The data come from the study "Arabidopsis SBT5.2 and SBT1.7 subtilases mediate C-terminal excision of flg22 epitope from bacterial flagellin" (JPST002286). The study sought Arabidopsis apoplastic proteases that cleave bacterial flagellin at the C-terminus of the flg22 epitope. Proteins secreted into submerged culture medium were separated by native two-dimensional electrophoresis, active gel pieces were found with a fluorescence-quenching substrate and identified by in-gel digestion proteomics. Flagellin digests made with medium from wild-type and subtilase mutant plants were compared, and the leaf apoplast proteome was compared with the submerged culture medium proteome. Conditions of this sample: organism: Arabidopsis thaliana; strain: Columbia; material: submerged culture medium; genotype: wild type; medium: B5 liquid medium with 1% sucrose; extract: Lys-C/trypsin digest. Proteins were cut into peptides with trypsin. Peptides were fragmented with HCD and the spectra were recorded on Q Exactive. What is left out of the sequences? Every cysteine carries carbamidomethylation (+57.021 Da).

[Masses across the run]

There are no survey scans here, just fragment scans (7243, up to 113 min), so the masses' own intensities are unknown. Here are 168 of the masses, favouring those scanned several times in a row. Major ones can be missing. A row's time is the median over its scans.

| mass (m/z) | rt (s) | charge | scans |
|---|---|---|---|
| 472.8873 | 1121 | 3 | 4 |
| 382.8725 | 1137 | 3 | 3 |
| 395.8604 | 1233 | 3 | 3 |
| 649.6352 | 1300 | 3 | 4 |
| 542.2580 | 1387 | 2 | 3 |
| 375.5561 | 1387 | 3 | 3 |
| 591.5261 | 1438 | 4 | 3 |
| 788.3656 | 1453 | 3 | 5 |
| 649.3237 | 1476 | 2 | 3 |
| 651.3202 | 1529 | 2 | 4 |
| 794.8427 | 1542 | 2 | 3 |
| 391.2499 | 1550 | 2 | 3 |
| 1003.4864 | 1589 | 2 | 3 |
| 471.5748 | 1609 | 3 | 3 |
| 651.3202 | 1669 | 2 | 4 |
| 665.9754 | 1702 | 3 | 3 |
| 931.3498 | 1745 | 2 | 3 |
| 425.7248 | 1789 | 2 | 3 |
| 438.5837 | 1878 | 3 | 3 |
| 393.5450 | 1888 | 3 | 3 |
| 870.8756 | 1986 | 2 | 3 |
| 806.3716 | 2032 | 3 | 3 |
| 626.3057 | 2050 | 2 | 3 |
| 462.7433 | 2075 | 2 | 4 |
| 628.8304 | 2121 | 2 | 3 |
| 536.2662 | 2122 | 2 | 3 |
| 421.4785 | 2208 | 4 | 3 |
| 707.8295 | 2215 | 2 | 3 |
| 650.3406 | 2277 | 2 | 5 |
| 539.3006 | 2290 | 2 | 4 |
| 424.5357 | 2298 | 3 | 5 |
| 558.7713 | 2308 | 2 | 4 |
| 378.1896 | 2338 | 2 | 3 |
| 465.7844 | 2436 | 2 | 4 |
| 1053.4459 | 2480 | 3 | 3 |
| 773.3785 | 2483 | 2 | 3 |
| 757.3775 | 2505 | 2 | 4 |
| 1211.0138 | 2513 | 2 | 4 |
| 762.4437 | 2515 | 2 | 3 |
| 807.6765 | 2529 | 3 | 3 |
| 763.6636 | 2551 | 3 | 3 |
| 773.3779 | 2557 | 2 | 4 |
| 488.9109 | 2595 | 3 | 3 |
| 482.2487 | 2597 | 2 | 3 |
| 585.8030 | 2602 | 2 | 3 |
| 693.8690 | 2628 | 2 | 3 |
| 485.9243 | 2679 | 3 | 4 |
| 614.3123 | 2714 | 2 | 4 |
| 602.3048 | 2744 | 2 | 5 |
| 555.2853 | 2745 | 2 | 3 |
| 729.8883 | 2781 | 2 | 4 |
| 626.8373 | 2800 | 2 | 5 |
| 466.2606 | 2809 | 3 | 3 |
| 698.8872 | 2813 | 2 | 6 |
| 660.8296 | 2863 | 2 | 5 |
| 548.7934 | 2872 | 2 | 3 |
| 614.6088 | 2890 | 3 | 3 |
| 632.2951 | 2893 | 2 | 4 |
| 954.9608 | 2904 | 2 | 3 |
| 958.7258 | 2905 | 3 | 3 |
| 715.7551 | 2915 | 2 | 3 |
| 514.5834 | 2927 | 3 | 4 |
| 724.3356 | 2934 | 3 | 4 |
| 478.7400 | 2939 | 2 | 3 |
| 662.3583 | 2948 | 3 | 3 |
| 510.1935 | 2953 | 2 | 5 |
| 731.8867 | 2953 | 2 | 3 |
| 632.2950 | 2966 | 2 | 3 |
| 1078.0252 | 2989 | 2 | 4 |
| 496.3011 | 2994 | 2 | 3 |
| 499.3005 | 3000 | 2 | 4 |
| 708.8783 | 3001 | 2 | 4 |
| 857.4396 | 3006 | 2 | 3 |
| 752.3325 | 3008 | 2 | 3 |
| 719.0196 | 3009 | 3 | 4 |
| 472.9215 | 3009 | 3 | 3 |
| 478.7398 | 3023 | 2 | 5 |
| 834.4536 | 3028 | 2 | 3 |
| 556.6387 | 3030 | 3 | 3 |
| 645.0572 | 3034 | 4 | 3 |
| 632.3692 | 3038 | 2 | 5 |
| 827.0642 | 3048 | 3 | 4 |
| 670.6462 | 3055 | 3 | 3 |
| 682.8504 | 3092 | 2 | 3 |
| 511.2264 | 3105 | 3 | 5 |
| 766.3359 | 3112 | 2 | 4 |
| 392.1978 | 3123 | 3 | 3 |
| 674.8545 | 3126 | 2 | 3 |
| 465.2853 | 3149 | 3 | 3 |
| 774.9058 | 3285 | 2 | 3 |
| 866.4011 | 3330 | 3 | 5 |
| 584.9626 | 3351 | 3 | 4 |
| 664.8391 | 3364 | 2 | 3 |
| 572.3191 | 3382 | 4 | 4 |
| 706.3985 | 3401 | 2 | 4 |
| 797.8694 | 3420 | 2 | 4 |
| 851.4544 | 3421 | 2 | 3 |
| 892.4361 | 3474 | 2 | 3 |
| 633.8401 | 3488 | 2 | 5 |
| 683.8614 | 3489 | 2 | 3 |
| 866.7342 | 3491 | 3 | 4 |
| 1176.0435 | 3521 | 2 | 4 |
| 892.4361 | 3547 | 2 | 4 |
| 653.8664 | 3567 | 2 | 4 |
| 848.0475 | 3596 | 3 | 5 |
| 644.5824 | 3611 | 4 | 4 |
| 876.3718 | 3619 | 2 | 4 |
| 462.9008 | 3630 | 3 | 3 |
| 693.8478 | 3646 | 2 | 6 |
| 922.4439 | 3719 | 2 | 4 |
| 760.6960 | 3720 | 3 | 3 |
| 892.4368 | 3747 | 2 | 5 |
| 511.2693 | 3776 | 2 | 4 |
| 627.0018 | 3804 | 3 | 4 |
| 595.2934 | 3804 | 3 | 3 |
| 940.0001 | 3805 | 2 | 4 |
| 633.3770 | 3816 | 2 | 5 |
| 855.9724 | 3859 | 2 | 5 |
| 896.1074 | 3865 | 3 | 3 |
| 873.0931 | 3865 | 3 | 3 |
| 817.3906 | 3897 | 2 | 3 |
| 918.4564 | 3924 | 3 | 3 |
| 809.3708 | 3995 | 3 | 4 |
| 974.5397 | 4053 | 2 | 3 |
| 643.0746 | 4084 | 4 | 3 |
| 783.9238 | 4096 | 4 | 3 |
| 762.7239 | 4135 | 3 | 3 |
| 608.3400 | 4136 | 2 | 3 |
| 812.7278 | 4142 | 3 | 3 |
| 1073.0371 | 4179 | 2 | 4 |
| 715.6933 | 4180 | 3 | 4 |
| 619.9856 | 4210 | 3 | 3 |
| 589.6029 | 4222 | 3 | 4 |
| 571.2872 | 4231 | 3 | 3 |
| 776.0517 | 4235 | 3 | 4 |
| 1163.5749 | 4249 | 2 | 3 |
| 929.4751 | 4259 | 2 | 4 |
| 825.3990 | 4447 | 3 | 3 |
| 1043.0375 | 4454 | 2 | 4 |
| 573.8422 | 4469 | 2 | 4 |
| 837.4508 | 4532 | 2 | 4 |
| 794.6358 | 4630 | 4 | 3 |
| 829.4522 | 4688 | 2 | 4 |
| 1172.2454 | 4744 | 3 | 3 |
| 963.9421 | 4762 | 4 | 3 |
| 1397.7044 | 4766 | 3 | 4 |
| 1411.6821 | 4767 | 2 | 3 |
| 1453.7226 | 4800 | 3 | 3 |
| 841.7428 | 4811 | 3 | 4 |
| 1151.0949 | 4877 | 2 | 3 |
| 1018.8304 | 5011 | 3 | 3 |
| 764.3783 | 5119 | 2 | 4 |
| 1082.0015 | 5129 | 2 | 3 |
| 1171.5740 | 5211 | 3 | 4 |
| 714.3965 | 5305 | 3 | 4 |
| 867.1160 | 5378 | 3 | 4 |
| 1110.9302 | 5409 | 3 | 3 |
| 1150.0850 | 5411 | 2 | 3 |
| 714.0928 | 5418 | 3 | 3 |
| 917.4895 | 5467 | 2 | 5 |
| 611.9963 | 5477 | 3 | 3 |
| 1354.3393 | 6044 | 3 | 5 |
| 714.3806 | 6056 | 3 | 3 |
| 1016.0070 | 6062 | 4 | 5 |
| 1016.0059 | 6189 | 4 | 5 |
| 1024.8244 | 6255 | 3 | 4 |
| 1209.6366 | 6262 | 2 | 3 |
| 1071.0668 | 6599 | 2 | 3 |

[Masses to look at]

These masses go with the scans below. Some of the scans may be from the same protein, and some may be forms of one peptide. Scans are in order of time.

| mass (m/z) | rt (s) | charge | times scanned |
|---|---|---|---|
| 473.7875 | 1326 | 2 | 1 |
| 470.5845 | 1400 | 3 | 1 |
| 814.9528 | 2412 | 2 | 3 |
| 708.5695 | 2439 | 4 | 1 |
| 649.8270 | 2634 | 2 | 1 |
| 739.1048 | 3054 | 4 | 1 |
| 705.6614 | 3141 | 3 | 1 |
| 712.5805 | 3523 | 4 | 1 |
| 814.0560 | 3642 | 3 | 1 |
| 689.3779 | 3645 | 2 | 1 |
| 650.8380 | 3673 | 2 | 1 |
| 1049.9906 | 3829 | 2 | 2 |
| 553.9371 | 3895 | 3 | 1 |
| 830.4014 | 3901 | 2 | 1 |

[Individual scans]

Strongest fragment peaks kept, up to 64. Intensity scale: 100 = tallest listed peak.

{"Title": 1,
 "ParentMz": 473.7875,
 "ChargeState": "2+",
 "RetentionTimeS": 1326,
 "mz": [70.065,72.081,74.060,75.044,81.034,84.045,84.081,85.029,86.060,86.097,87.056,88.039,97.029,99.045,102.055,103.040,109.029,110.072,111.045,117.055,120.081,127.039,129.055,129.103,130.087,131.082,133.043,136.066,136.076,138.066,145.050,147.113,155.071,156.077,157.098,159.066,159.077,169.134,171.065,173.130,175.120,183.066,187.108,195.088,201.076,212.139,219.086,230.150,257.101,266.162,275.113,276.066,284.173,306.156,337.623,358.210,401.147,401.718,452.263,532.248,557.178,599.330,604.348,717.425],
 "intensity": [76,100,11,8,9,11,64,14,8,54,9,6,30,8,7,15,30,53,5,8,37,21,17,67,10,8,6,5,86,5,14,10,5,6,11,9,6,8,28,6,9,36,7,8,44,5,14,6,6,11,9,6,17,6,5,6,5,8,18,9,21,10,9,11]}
Sequence: KTINFPVK
Estimated confidence: 40%
Not ruled out: something else (60%)
Protein: Uncharacterized protein LOC107782046 (LOC107782046, A0AC58U3H3, Nicotiana tabacum), if the peptide is right
Labelled peaks:
ion	m/z
Imm-V	72.08
Imm-P	70.07
y(1)-H2O+	129.10
Imm-K-NH3	84.08
Imm-L/I	86.10
Imm-F	120.08
Imm-T	74.06
y(6)+	717.43
y(1)+	147.11
y(1)-NH3+	130.09
Imm-N	87.06
b(5)+	604.35
b(2)+	230.15
b(2)-H2O+	212.14

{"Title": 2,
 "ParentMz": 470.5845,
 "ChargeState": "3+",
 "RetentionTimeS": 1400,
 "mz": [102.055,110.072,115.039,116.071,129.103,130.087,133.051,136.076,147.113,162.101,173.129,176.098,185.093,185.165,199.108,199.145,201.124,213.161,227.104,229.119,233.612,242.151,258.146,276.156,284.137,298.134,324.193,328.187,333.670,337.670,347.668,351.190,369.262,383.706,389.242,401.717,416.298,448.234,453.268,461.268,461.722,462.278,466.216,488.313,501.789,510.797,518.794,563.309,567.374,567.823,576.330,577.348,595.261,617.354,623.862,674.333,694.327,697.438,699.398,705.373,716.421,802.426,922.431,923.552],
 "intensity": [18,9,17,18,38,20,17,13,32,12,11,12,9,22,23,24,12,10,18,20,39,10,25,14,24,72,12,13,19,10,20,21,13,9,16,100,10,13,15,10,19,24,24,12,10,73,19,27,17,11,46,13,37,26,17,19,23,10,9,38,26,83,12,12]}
Sequence: RGHDEVVEVIEK
Estimated confidence: 99%
Protein: Prolyl 4-hydroxylase 5 (P4H5, Q24JN5, Arabidopsis thaliana)
Labelled peaks:
ion	m/z
b(5)++	298.13
b(4)++	233.61
parent++	705.37
y(1)-H2O+	129.10
b(5)+	595.26
y(1)+	147.11
y(6)+	716.42
y(5)+	617.35
y(2)-H2O+	258.15
b(4)+	466.22
b(6)+	694.33
b(3)+	351.19
y(1)-NH3+	130.09
b(6)++	347.67
b(8)++	461.72
Imm-E	102.06
y(3)+	389.24
y(2)+	276.16
int EVV	328.19
b(3)++	176.10
y(4)+	488.31
y(6)-NH3+	699.40
Imm-H	110.07

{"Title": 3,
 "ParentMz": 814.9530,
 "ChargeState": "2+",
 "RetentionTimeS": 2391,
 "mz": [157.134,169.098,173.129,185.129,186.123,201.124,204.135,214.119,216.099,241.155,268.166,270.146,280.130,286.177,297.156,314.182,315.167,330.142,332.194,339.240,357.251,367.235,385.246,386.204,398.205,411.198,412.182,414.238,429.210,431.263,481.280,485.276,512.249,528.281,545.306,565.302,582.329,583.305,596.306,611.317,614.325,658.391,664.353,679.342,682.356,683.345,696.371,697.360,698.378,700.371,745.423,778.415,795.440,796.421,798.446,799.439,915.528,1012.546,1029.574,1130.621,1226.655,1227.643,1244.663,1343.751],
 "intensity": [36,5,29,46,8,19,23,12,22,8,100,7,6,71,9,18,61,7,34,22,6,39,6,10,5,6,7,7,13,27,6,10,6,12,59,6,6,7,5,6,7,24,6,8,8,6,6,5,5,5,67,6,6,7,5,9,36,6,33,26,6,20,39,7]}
Sequence: no peptide assigned

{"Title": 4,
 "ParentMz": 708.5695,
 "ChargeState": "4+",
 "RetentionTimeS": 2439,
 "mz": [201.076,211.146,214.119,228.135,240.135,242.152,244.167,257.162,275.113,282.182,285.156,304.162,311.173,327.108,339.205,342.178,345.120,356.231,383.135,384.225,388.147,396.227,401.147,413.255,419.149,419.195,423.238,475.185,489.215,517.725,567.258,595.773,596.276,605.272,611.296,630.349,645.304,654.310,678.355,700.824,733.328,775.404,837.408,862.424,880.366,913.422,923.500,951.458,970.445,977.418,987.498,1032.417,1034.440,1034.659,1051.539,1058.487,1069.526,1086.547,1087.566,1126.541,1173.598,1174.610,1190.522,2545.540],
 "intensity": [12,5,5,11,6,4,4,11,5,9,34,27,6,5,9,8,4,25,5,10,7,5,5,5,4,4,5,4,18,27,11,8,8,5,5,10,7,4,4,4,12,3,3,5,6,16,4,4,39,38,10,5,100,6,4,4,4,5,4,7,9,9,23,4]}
Sequence: unidentified

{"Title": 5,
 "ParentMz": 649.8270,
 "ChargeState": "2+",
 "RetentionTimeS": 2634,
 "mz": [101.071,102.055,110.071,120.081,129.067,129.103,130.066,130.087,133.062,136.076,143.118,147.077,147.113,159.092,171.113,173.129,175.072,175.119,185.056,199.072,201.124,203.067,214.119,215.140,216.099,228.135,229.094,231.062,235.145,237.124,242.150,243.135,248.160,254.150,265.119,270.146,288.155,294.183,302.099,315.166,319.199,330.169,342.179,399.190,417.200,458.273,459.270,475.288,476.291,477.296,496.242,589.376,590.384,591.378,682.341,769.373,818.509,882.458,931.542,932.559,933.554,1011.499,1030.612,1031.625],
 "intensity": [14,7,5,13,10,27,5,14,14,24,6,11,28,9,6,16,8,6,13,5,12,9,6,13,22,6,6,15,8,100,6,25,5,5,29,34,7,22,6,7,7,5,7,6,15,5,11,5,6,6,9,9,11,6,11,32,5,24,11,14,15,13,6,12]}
Sequence: SSLEISSVSDFK
Estimated confidence: 99%
Protein: hypothetical protein (AT9943_LOCUS11069, A0A7G2EQ97, Arabidopsis thaliana)
Labelled peaks:
ion	m/z
b(3)-H2O+	270.15
y(7)+	769.37
y(1)+	147.11
y(1)-H2O+	129.10
y(8)+	882.46
y(2)+	294.18
b(4)+	417.20
y(1)-NH3+	130.09
Imm-F	120.08
y(9)+	1011.50
a(2)+	147.08
y(6)+	682.34
y(4)+	496.24
b(2)+	175.07
Imm-E	102.06
b(3)+	288.16
b(4)-H2O+	399.19
int SLE	330.17

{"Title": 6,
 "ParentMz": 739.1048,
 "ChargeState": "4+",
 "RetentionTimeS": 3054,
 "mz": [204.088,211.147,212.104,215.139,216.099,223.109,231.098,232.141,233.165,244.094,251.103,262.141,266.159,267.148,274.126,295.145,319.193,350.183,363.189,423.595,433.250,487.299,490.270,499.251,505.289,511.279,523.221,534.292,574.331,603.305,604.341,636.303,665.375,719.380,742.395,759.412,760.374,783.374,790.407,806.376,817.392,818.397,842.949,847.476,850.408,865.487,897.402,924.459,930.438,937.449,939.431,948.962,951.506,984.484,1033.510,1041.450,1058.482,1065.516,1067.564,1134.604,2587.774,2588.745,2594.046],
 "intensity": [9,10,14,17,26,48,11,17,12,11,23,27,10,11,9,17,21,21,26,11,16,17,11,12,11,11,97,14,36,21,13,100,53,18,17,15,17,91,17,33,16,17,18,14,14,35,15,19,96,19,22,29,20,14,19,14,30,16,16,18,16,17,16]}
Sequence: KHTGAGILSMANSGPNTNGSQFFICTDK
Estimated confidence: 90%
Protein: Peptidyl-prolyl cis-trans isomerase CYP18-4 (CYP18-4, Q42406, Arabidopsis thaliana)
Labelled peaks:
ion	m/z
y(5)+	636.30
y(4)+	523.22
y(7)+	930.44
y(6)+	783.37
b(7)+	665.38
b(9)+	865.49
y(8)+	1058.48
y(2)+	262.14
int NT	216.10
y(3)+	363.19
b(3)-NH3+	350.18
int FF	295.15
b(16)-NH3++	760.37
b(9)++	433.25
b(11)+	1067.56
b(11)++	534.29
b(9)-H2O+	847.48
int PN	212.10
int FF-CO	267.15
b(2)+	266.16

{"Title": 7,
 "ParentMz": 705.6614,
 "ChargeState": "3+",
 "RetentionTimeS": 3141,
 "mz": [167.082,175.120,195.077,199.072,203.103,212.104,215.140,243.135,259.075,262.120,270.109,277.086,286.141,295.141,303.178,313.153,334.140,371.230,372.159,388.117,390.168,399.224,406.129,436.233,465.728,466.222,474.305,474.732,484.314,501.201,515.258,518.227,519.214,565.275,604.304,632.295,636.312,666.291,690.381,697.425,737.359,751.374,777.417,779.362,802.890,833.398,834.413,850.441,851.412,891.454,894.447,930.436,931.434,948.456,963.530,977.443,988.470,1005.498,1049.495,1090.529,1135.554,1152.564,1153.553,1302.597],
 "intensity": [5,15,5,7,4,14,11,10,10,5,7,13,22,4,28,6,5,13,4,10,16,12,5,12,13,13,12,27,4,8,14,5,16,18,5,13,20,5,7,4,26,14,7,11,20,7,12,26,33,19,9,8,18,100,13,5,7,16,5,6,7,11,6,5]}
Sequence: IEM[+15.9949]ELFADTTPNTAENFR
Estimated confidence: 99%
Protein: Peptidyl-prolyl cis-trans isomerase CYP18-4 (CYP18-4, Q42406, Arabidopsis thaliana)
Labelled peaks:
ion	m/z
y(8)+	948.46
y(7)+	851.41
y(8)++	474.73
y(6)+	737.36
y(5)+	636.31
y(4)+	565.28
y(8)-NH3+	931.43
b(3)+	390.17
b(4)+	519.21
y(1)+	175.12
a(6)+	751.37
int PN	212.10
int EM[+15.9949]	277.09
y(8)-NH3++	466.22
b(5)+	632.30
y(8)-H2O++	465.73
y(3)+	436.23
b(6)+	779.36
a(2)+	215.14
b(2)+	243.14
int EM[+15.9949]E-H2O	388.12
int EM[+15.9949]-H2O	259.08
b(4)-H2O+	501.20
y(7)-H2O+	833.40
int TPN	313.15
a(5)+	604.30
int EM[+15.9949]E	406.13
int NF	262.12
y(9)+	1049.50
int FAD	334.14
b(3)-H2O+	372.16
int TT	203.10
int TPN-H2O	295.14

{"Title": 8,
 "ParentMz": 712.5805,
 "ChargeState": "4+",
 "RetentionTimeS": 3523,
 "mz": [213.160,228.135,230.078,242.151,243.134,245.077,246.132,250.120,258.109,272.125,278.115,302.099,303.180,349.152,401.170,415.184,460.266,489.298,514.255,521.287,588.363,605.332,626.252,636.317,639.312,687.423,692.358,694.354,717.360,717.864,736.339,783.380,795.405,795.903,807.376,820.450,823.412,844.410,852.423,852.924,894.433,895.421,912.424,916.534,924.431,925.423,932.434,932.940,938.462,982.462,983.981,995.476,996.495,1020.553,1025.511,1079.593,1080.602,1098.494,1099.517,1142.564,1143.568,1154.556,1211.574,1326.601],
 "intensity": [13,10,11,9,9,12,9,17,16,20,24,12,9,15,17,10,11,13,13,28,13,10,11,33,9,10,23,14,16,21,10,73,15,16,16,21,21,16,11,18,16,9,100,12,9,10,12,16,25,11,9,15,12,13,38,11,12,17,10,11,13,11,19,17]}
Sequence: unassigned

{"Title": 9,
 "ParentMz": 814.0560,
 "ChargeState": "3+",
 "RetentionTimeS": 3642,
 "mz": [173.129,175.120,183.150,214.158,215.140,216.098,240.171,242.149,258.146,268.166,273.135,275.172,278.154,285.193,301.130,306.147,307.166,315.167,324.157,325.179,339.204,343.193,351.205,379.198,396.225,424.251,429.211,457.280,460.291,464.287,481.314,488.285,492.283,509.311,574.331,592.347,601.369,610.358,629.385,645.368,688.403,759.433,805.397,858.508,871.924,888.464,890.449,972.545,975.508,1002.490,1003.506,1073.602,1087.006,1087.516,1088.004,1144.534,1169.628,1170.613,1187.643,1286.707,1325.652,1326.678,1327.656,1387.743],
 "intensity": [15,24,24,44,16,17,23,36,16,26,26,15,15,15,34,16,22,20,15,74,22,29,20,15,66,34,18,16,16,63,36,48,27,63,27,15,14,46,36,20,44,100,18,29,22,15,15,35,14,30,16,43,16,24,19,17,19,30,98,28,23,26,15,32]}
Sequence: GPLGNCVFTGDYDREALDATLR
Estimated confidence: 90%
Protein: 3-dehydroquinate synthase, chloroplastic (DHQS, Q8VYV7, Arabidopsis thaliana)
Labelled peaks:
ion	m/z
y(7)+	759.43
y(6)+	688.40
b(3)+	268.17
y(19)++ isotope	1087.52
y(1)+	175.12
a(3)+	240.17
y(15)++	871.92
y(4)+	460.29
y(19)++	1087.01

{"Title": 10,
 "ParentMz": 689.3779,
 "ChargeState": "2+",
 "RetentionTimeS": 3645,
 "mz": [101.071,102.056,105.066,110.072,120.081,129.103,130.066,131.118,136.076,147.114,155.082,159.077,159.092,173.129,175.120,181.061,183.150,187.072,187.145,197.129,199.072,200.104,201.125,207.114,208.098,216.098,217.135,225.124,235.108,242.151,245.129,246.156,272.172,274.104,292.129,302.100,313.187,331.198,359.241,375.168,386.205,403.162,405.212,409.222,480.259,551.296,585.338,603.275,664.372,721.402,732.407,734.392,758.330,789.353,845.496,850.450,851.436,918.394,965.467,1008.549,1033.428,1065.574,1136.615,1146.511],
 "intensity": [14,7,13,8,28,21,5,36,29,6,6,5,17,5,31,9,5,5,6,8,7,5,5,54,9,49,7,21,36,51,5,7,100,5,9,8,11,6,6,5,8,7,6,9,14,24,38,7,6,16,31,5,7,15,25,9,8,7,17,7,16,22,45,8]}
Sequence: LQAGYLFPEIAR
Estimated confidence: 99%
Protein: LL-diaminopimelate aminotransferase, chloroplastic (DAP, Q93ZN9, Arabidopsis thaliana)
Labelled peaks:
ion	m/z
b(2)+	242.15
y(10)+	1136.62
y(5)+	585.34
y(1)+	175.12
y(6)+	732.41
Imm-Y	136.08
Imm-F	120.08
y(7)+	845.50
y(9)+	1065.57
b(2)-NH3+	225.12
Imm-Q	101.07
b(3)+	313.19
int AGY	292.13
y(8)+	1008.55
y(2)+	246.16
Imm-E	102.06
int AGYL	405.21
y(3)+	359.24
Likely also present: SQIGVGPM[+15.9949]QWDEGLAAYAR, charge 3, m/z 689.00; its peaks: b(2)+ 216.10, b(4)+ 386.21, y(3)+ 409.22, y(4)+ 480.26, y(5)+ 551.30, y(7)+ 721.40, y(8)+ 850.45, y(9)+ 965.47

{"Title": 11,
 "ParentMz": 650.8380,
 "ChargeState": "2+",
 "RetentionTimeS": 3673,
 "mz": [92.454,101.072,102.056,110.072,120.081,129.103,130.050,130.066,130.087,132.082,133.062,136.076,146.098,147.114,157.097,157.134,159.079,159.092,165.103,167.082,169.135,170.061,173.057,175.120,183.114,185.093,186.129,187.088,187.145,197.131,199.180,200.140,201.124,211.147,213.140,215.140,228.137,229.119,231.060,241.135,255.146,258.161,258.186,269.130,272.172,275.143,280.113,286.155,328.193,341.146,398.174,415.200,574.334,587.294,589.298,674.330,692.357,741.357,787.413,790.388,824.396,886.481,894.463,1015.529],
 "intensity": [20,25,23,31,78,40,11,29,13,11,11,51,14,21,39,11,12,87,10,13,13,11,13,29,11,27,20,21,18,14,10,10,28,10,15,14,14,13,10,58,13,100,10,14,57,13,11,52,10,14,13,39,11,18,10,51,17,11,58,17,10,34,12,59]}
Sequence: WVEVISWEPR
Estimated confidence: 99%
Protein: Prolyl 4-hydroxylase 5 (P4H5, Q24JN5, Arabidopsis thaliana)
Labelled peaks:
ion	m/z
a(2)+	258.16
Imm-W	159.09
y(8)+	1015.53
y(6)+	787.41
y(2)+	272.17
b(2)+	286.16
y(5)+	674.33
b(3)+	415.20
y(7)+	886.48
y(1)+	175.12
Imm-E	102.06
y(4)+	587.29
y(2)-NH3+	255.15

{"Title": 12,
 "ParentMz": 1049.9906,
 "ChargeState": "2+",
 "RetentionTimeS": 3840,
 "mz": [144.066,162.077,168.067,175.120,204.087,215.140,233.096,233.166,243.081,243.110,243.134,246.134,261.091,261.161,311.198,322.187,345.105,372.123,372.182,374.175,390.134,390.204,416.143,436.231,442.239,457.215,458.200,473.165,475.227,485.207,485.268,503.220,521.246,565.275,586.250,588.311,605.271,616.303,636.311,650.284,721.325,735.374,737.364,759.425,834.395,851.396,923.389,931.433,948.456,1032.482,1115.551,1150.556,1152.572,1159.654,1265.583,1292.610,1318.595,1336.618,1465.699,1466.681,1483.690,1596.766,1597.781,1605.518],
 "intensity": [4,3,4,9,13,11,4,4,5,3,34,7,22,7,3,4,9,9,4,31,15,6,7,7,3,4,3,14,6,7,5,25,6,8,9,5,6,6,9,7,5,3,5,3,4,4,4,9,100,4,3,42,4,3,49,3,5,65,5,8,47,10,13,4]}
Relative to scan 7, the neutral mass is about 16.00 Da lighter. Recurring here: scan 7's b(2)+, y(1)+, y(3)+, y(4)+, y(5)+, y(6)+, y(7)+ and y(8)+. Shifted by that mass: scan 7's b(3)+ to 374.18, b(4)+ to 503.22, b(5)+ to 616.30.
Sequence: IEMELFADTTPNTAENFR
Estimated confidence: 99%
Protein: Peptidyl-prolyl cis-trans isomerase CYP18-4 (CYP18-4, Q42406, Arabidopsis thaliana)
Labelled peaks:
ion	m/z
y(8)+	948.46
y(12)+	1336.62
y(11)+	1265.58
y(13)+	1483.69
y(10)+	1150.56
b(2)+	243.13
b(3)+	374.18
b(4)+	503.22
int EM	261.09
int EME	390.13
y(14)+ isotope	1597.78
a(2)+	215.14
y(14)+	1596.77
b(8)-H2O+	931.43
y(5)+	636.31
int EME-H2O	372.12
y(1)+	175.12
y(4)+	565.28
y(13)-NH3+	1466.68
b(4)-H2O+	485.21
int LF	261.16
y(3)+	436.23
b(5)+	616.30
int ELF	390.20
a(4)+	475.23
int MELF	521.25
int EM-H2O	243.08
y(12)-H2O+	1318.60
y(13)-H2O+	1465.70
a(5)+	588.31
y(6)+	737.36
b(9)-H2O+	1032.48
y(2)+	322.19
y(7)+	851.40
int EM-CO	233.10
int LF-CO	233.17
b(7)+	834.40

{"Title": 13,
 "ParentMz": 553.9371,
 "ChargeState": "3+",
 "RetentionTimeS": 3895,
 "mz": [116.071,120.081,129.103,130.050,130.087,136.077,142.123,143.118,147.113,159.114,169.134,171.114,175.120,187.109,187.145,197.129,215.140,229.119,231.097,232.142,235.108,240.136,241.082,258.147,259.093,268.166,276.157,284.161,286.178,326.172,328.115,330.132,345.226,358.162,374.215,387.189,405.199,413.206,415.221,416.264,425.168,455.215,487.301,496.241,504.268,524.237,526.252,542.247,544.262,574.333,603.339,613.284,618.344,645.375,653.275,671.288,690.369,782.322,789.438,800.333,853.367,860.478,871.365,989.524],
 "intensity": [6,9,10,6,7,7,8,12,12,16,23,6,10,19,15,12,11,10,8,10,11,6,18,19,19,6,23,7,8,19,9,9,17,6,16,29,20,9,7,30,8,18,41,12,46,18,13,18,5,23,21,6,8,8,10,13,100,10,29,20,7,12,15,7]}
Sequence: EESPVEEAVSVVEEK
Estimated confidence: 99%
Protein: Cytochrome c oxidase subunit 6b-1 (COX6B-1, Q9S7L9, Arabidopsis thaliana)
Labelled peaks:
ion	m/z
y(6)+	690.37
y(4)+	504.27
y(7)+	789.44
y(3)-H2O+	387.19
y(2)+	276.16
int PV-CO	169.13
y(5)+	603.34
b(7)+	800.33
y(3)+	405.20
b(2)+	259.09
y(2)-H2O+	258.15
int VS	187.11
int PVE	326.17
int PVEE	455.22
b(5)-H2O+	524.24
b(2)-H2O+	241.08
b(5)+	542.25
int VS-CO	159.11
b(8)+	871.37
int PVEEA	526.25
b(6)+	671.29
y(1)+	147.11
int AV-CO	143.12
int PV	197.13
y(8)+	860.48
b(7)-H2O+	782.32
int VE	229.12
b(6)-H2O+	653.28
y(1)-H2O+	129.10
b(3)-H2O+	328.12
int EEA	330.13
int ESPV	413.21
b(4)-H2O+	425.17
a(2)+	231.10
int VSV	286.18
int SPV	284.16
y(9)+	989.52
y(1)-NH3+	130.09
b(8)-H2O+	853.37
int SVVE	415.22
int VSV-H2O	268.17
int VEE	358.16
int AV	171.11

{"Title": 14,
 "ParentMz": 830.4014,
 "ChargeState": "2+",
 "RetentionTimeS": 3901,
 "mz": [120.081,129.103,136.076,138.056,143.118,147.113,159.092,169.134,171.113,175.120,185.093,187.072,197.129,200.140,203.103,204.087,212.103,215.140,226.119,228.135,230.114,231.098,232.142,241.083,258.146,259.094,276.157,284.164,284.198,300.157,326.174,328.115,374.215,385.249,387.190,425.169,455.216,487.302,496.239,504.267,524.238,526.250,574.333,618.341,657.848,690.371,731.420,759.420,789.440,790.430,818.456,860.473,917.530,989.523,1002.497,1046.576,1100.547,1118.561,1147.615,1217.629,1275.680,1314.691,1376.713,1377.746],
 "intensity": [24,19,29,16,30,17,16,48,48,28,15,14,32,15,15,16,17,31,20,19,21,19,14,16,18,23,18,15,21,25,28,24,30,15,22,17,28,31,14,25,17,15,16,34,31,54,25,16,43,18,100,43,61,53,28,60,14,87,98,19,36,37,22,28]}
Same neutral mass as scan 13, in a different charge state and at about the same time. Recurring here: scan 13's b(2)+, y(1)+, y(2)+, y(4)+, y(6)+, y(7)+, y(8)+ and y(9)+.
Sequence: EESPVEEAVSVVEEK
Estimated confidence: 99%
Protein: Cytochrome c oxidase subunit 6b-1 (COX6B-1, Q9S7L9, Arabidopsis thaliana)
Labelled peaks:
ion	m/z
y(10)+	1118.56
y(6)+	690.37
y(9)+	989.52
y(7)+	789.44
y(8)+	860.47
y(12)+	1314.69
y(12)++	657.85
int PVE	326.17
int PVEE	455.22
y(4)+	504.27
int EAV	300.16
b(3)-H2O+	328.12
b(2)+	259.09
y(3)-H2O+	387.19
a(2)+	231.10
y(11)+	1217.63
y(1)-H2O+	129.10
y(2)-H2O+	258.15
y(2)+	276.16
b(4)-H2O+	425.17
y(1)+	147.11
b(5)-H2O+	524.24
b(2)-H2O+	241.08
int VSVV	385.25
int PVEEA	526.25
int SPV	284.16
y(10)-H2O+	1100.55

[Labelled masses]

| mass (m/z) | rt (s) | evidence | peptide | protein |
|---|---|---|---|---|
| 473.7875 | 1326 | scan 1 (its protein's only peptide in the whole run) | KTINFPVK (only a guess) | Uncharacterized protein LOC107782046 (A0AC58U3H3), if the peptide is right (rests on one peptide) |
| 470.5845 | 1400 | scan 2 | RGHDEVVEVIEK | P4H5 |
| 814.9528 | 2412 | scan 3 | unknown | - |
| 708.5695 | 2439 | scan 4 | unknown | - |
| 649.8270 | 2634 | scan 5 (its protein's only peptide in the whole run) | SSLEISSVSDFK | hypothetical protein (A0A7G2EQ97) (rests on one peptide) |
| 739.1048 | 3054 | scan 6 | KHTGAGILSMANSGPNTNGSQFFICTDK | CYP18-4 |
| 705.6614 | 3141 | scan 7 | IEM[+15.9949]ELFADTTPNTAENFR | CYP18-4 |
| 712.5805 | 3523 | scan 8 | unknown | - |
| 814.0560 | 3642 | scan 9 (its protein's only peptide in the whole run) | GPLGNCVFTGDYDREALDATLR | DHQS (rests on one peptide) |
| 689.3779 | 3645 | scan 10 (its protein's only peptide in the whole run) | LQAGYLFPEIAR | DAP (rests on one peptide) |
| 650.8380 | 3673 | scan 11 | WVEVISWEPR | P4H5 |
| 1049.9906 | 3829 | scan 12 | IEMELFADTTPNTAENFR | CYP18-4 |
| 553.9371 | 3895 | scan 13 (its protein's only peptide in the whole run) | EESPVEEAVSVVEEK | COX6B-1 (rests on one peptide) |
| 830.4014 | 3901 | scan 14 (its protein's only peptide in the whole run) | EESPVEEAVSVVEEK | COX6B-1 (rests on one peptide) |

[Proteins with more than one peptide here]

- Scans 2 and 11: 2 peptides of Prolyl 4-hydroxylase 5 (P4H5, Q24JN5, Arabidopsis thaliana). These scans cover residues 79-88 and 140-151 of its 291 residues.
- Scans 6, 7 and 12: 2 peptides of Peptidyl-prolyl cis-trans isomerase CYP18-4 (CYP18-4, Q42406, Arabidopsis thaliana). These scans cover residues 20-37 and 98-125 of its 172 residues.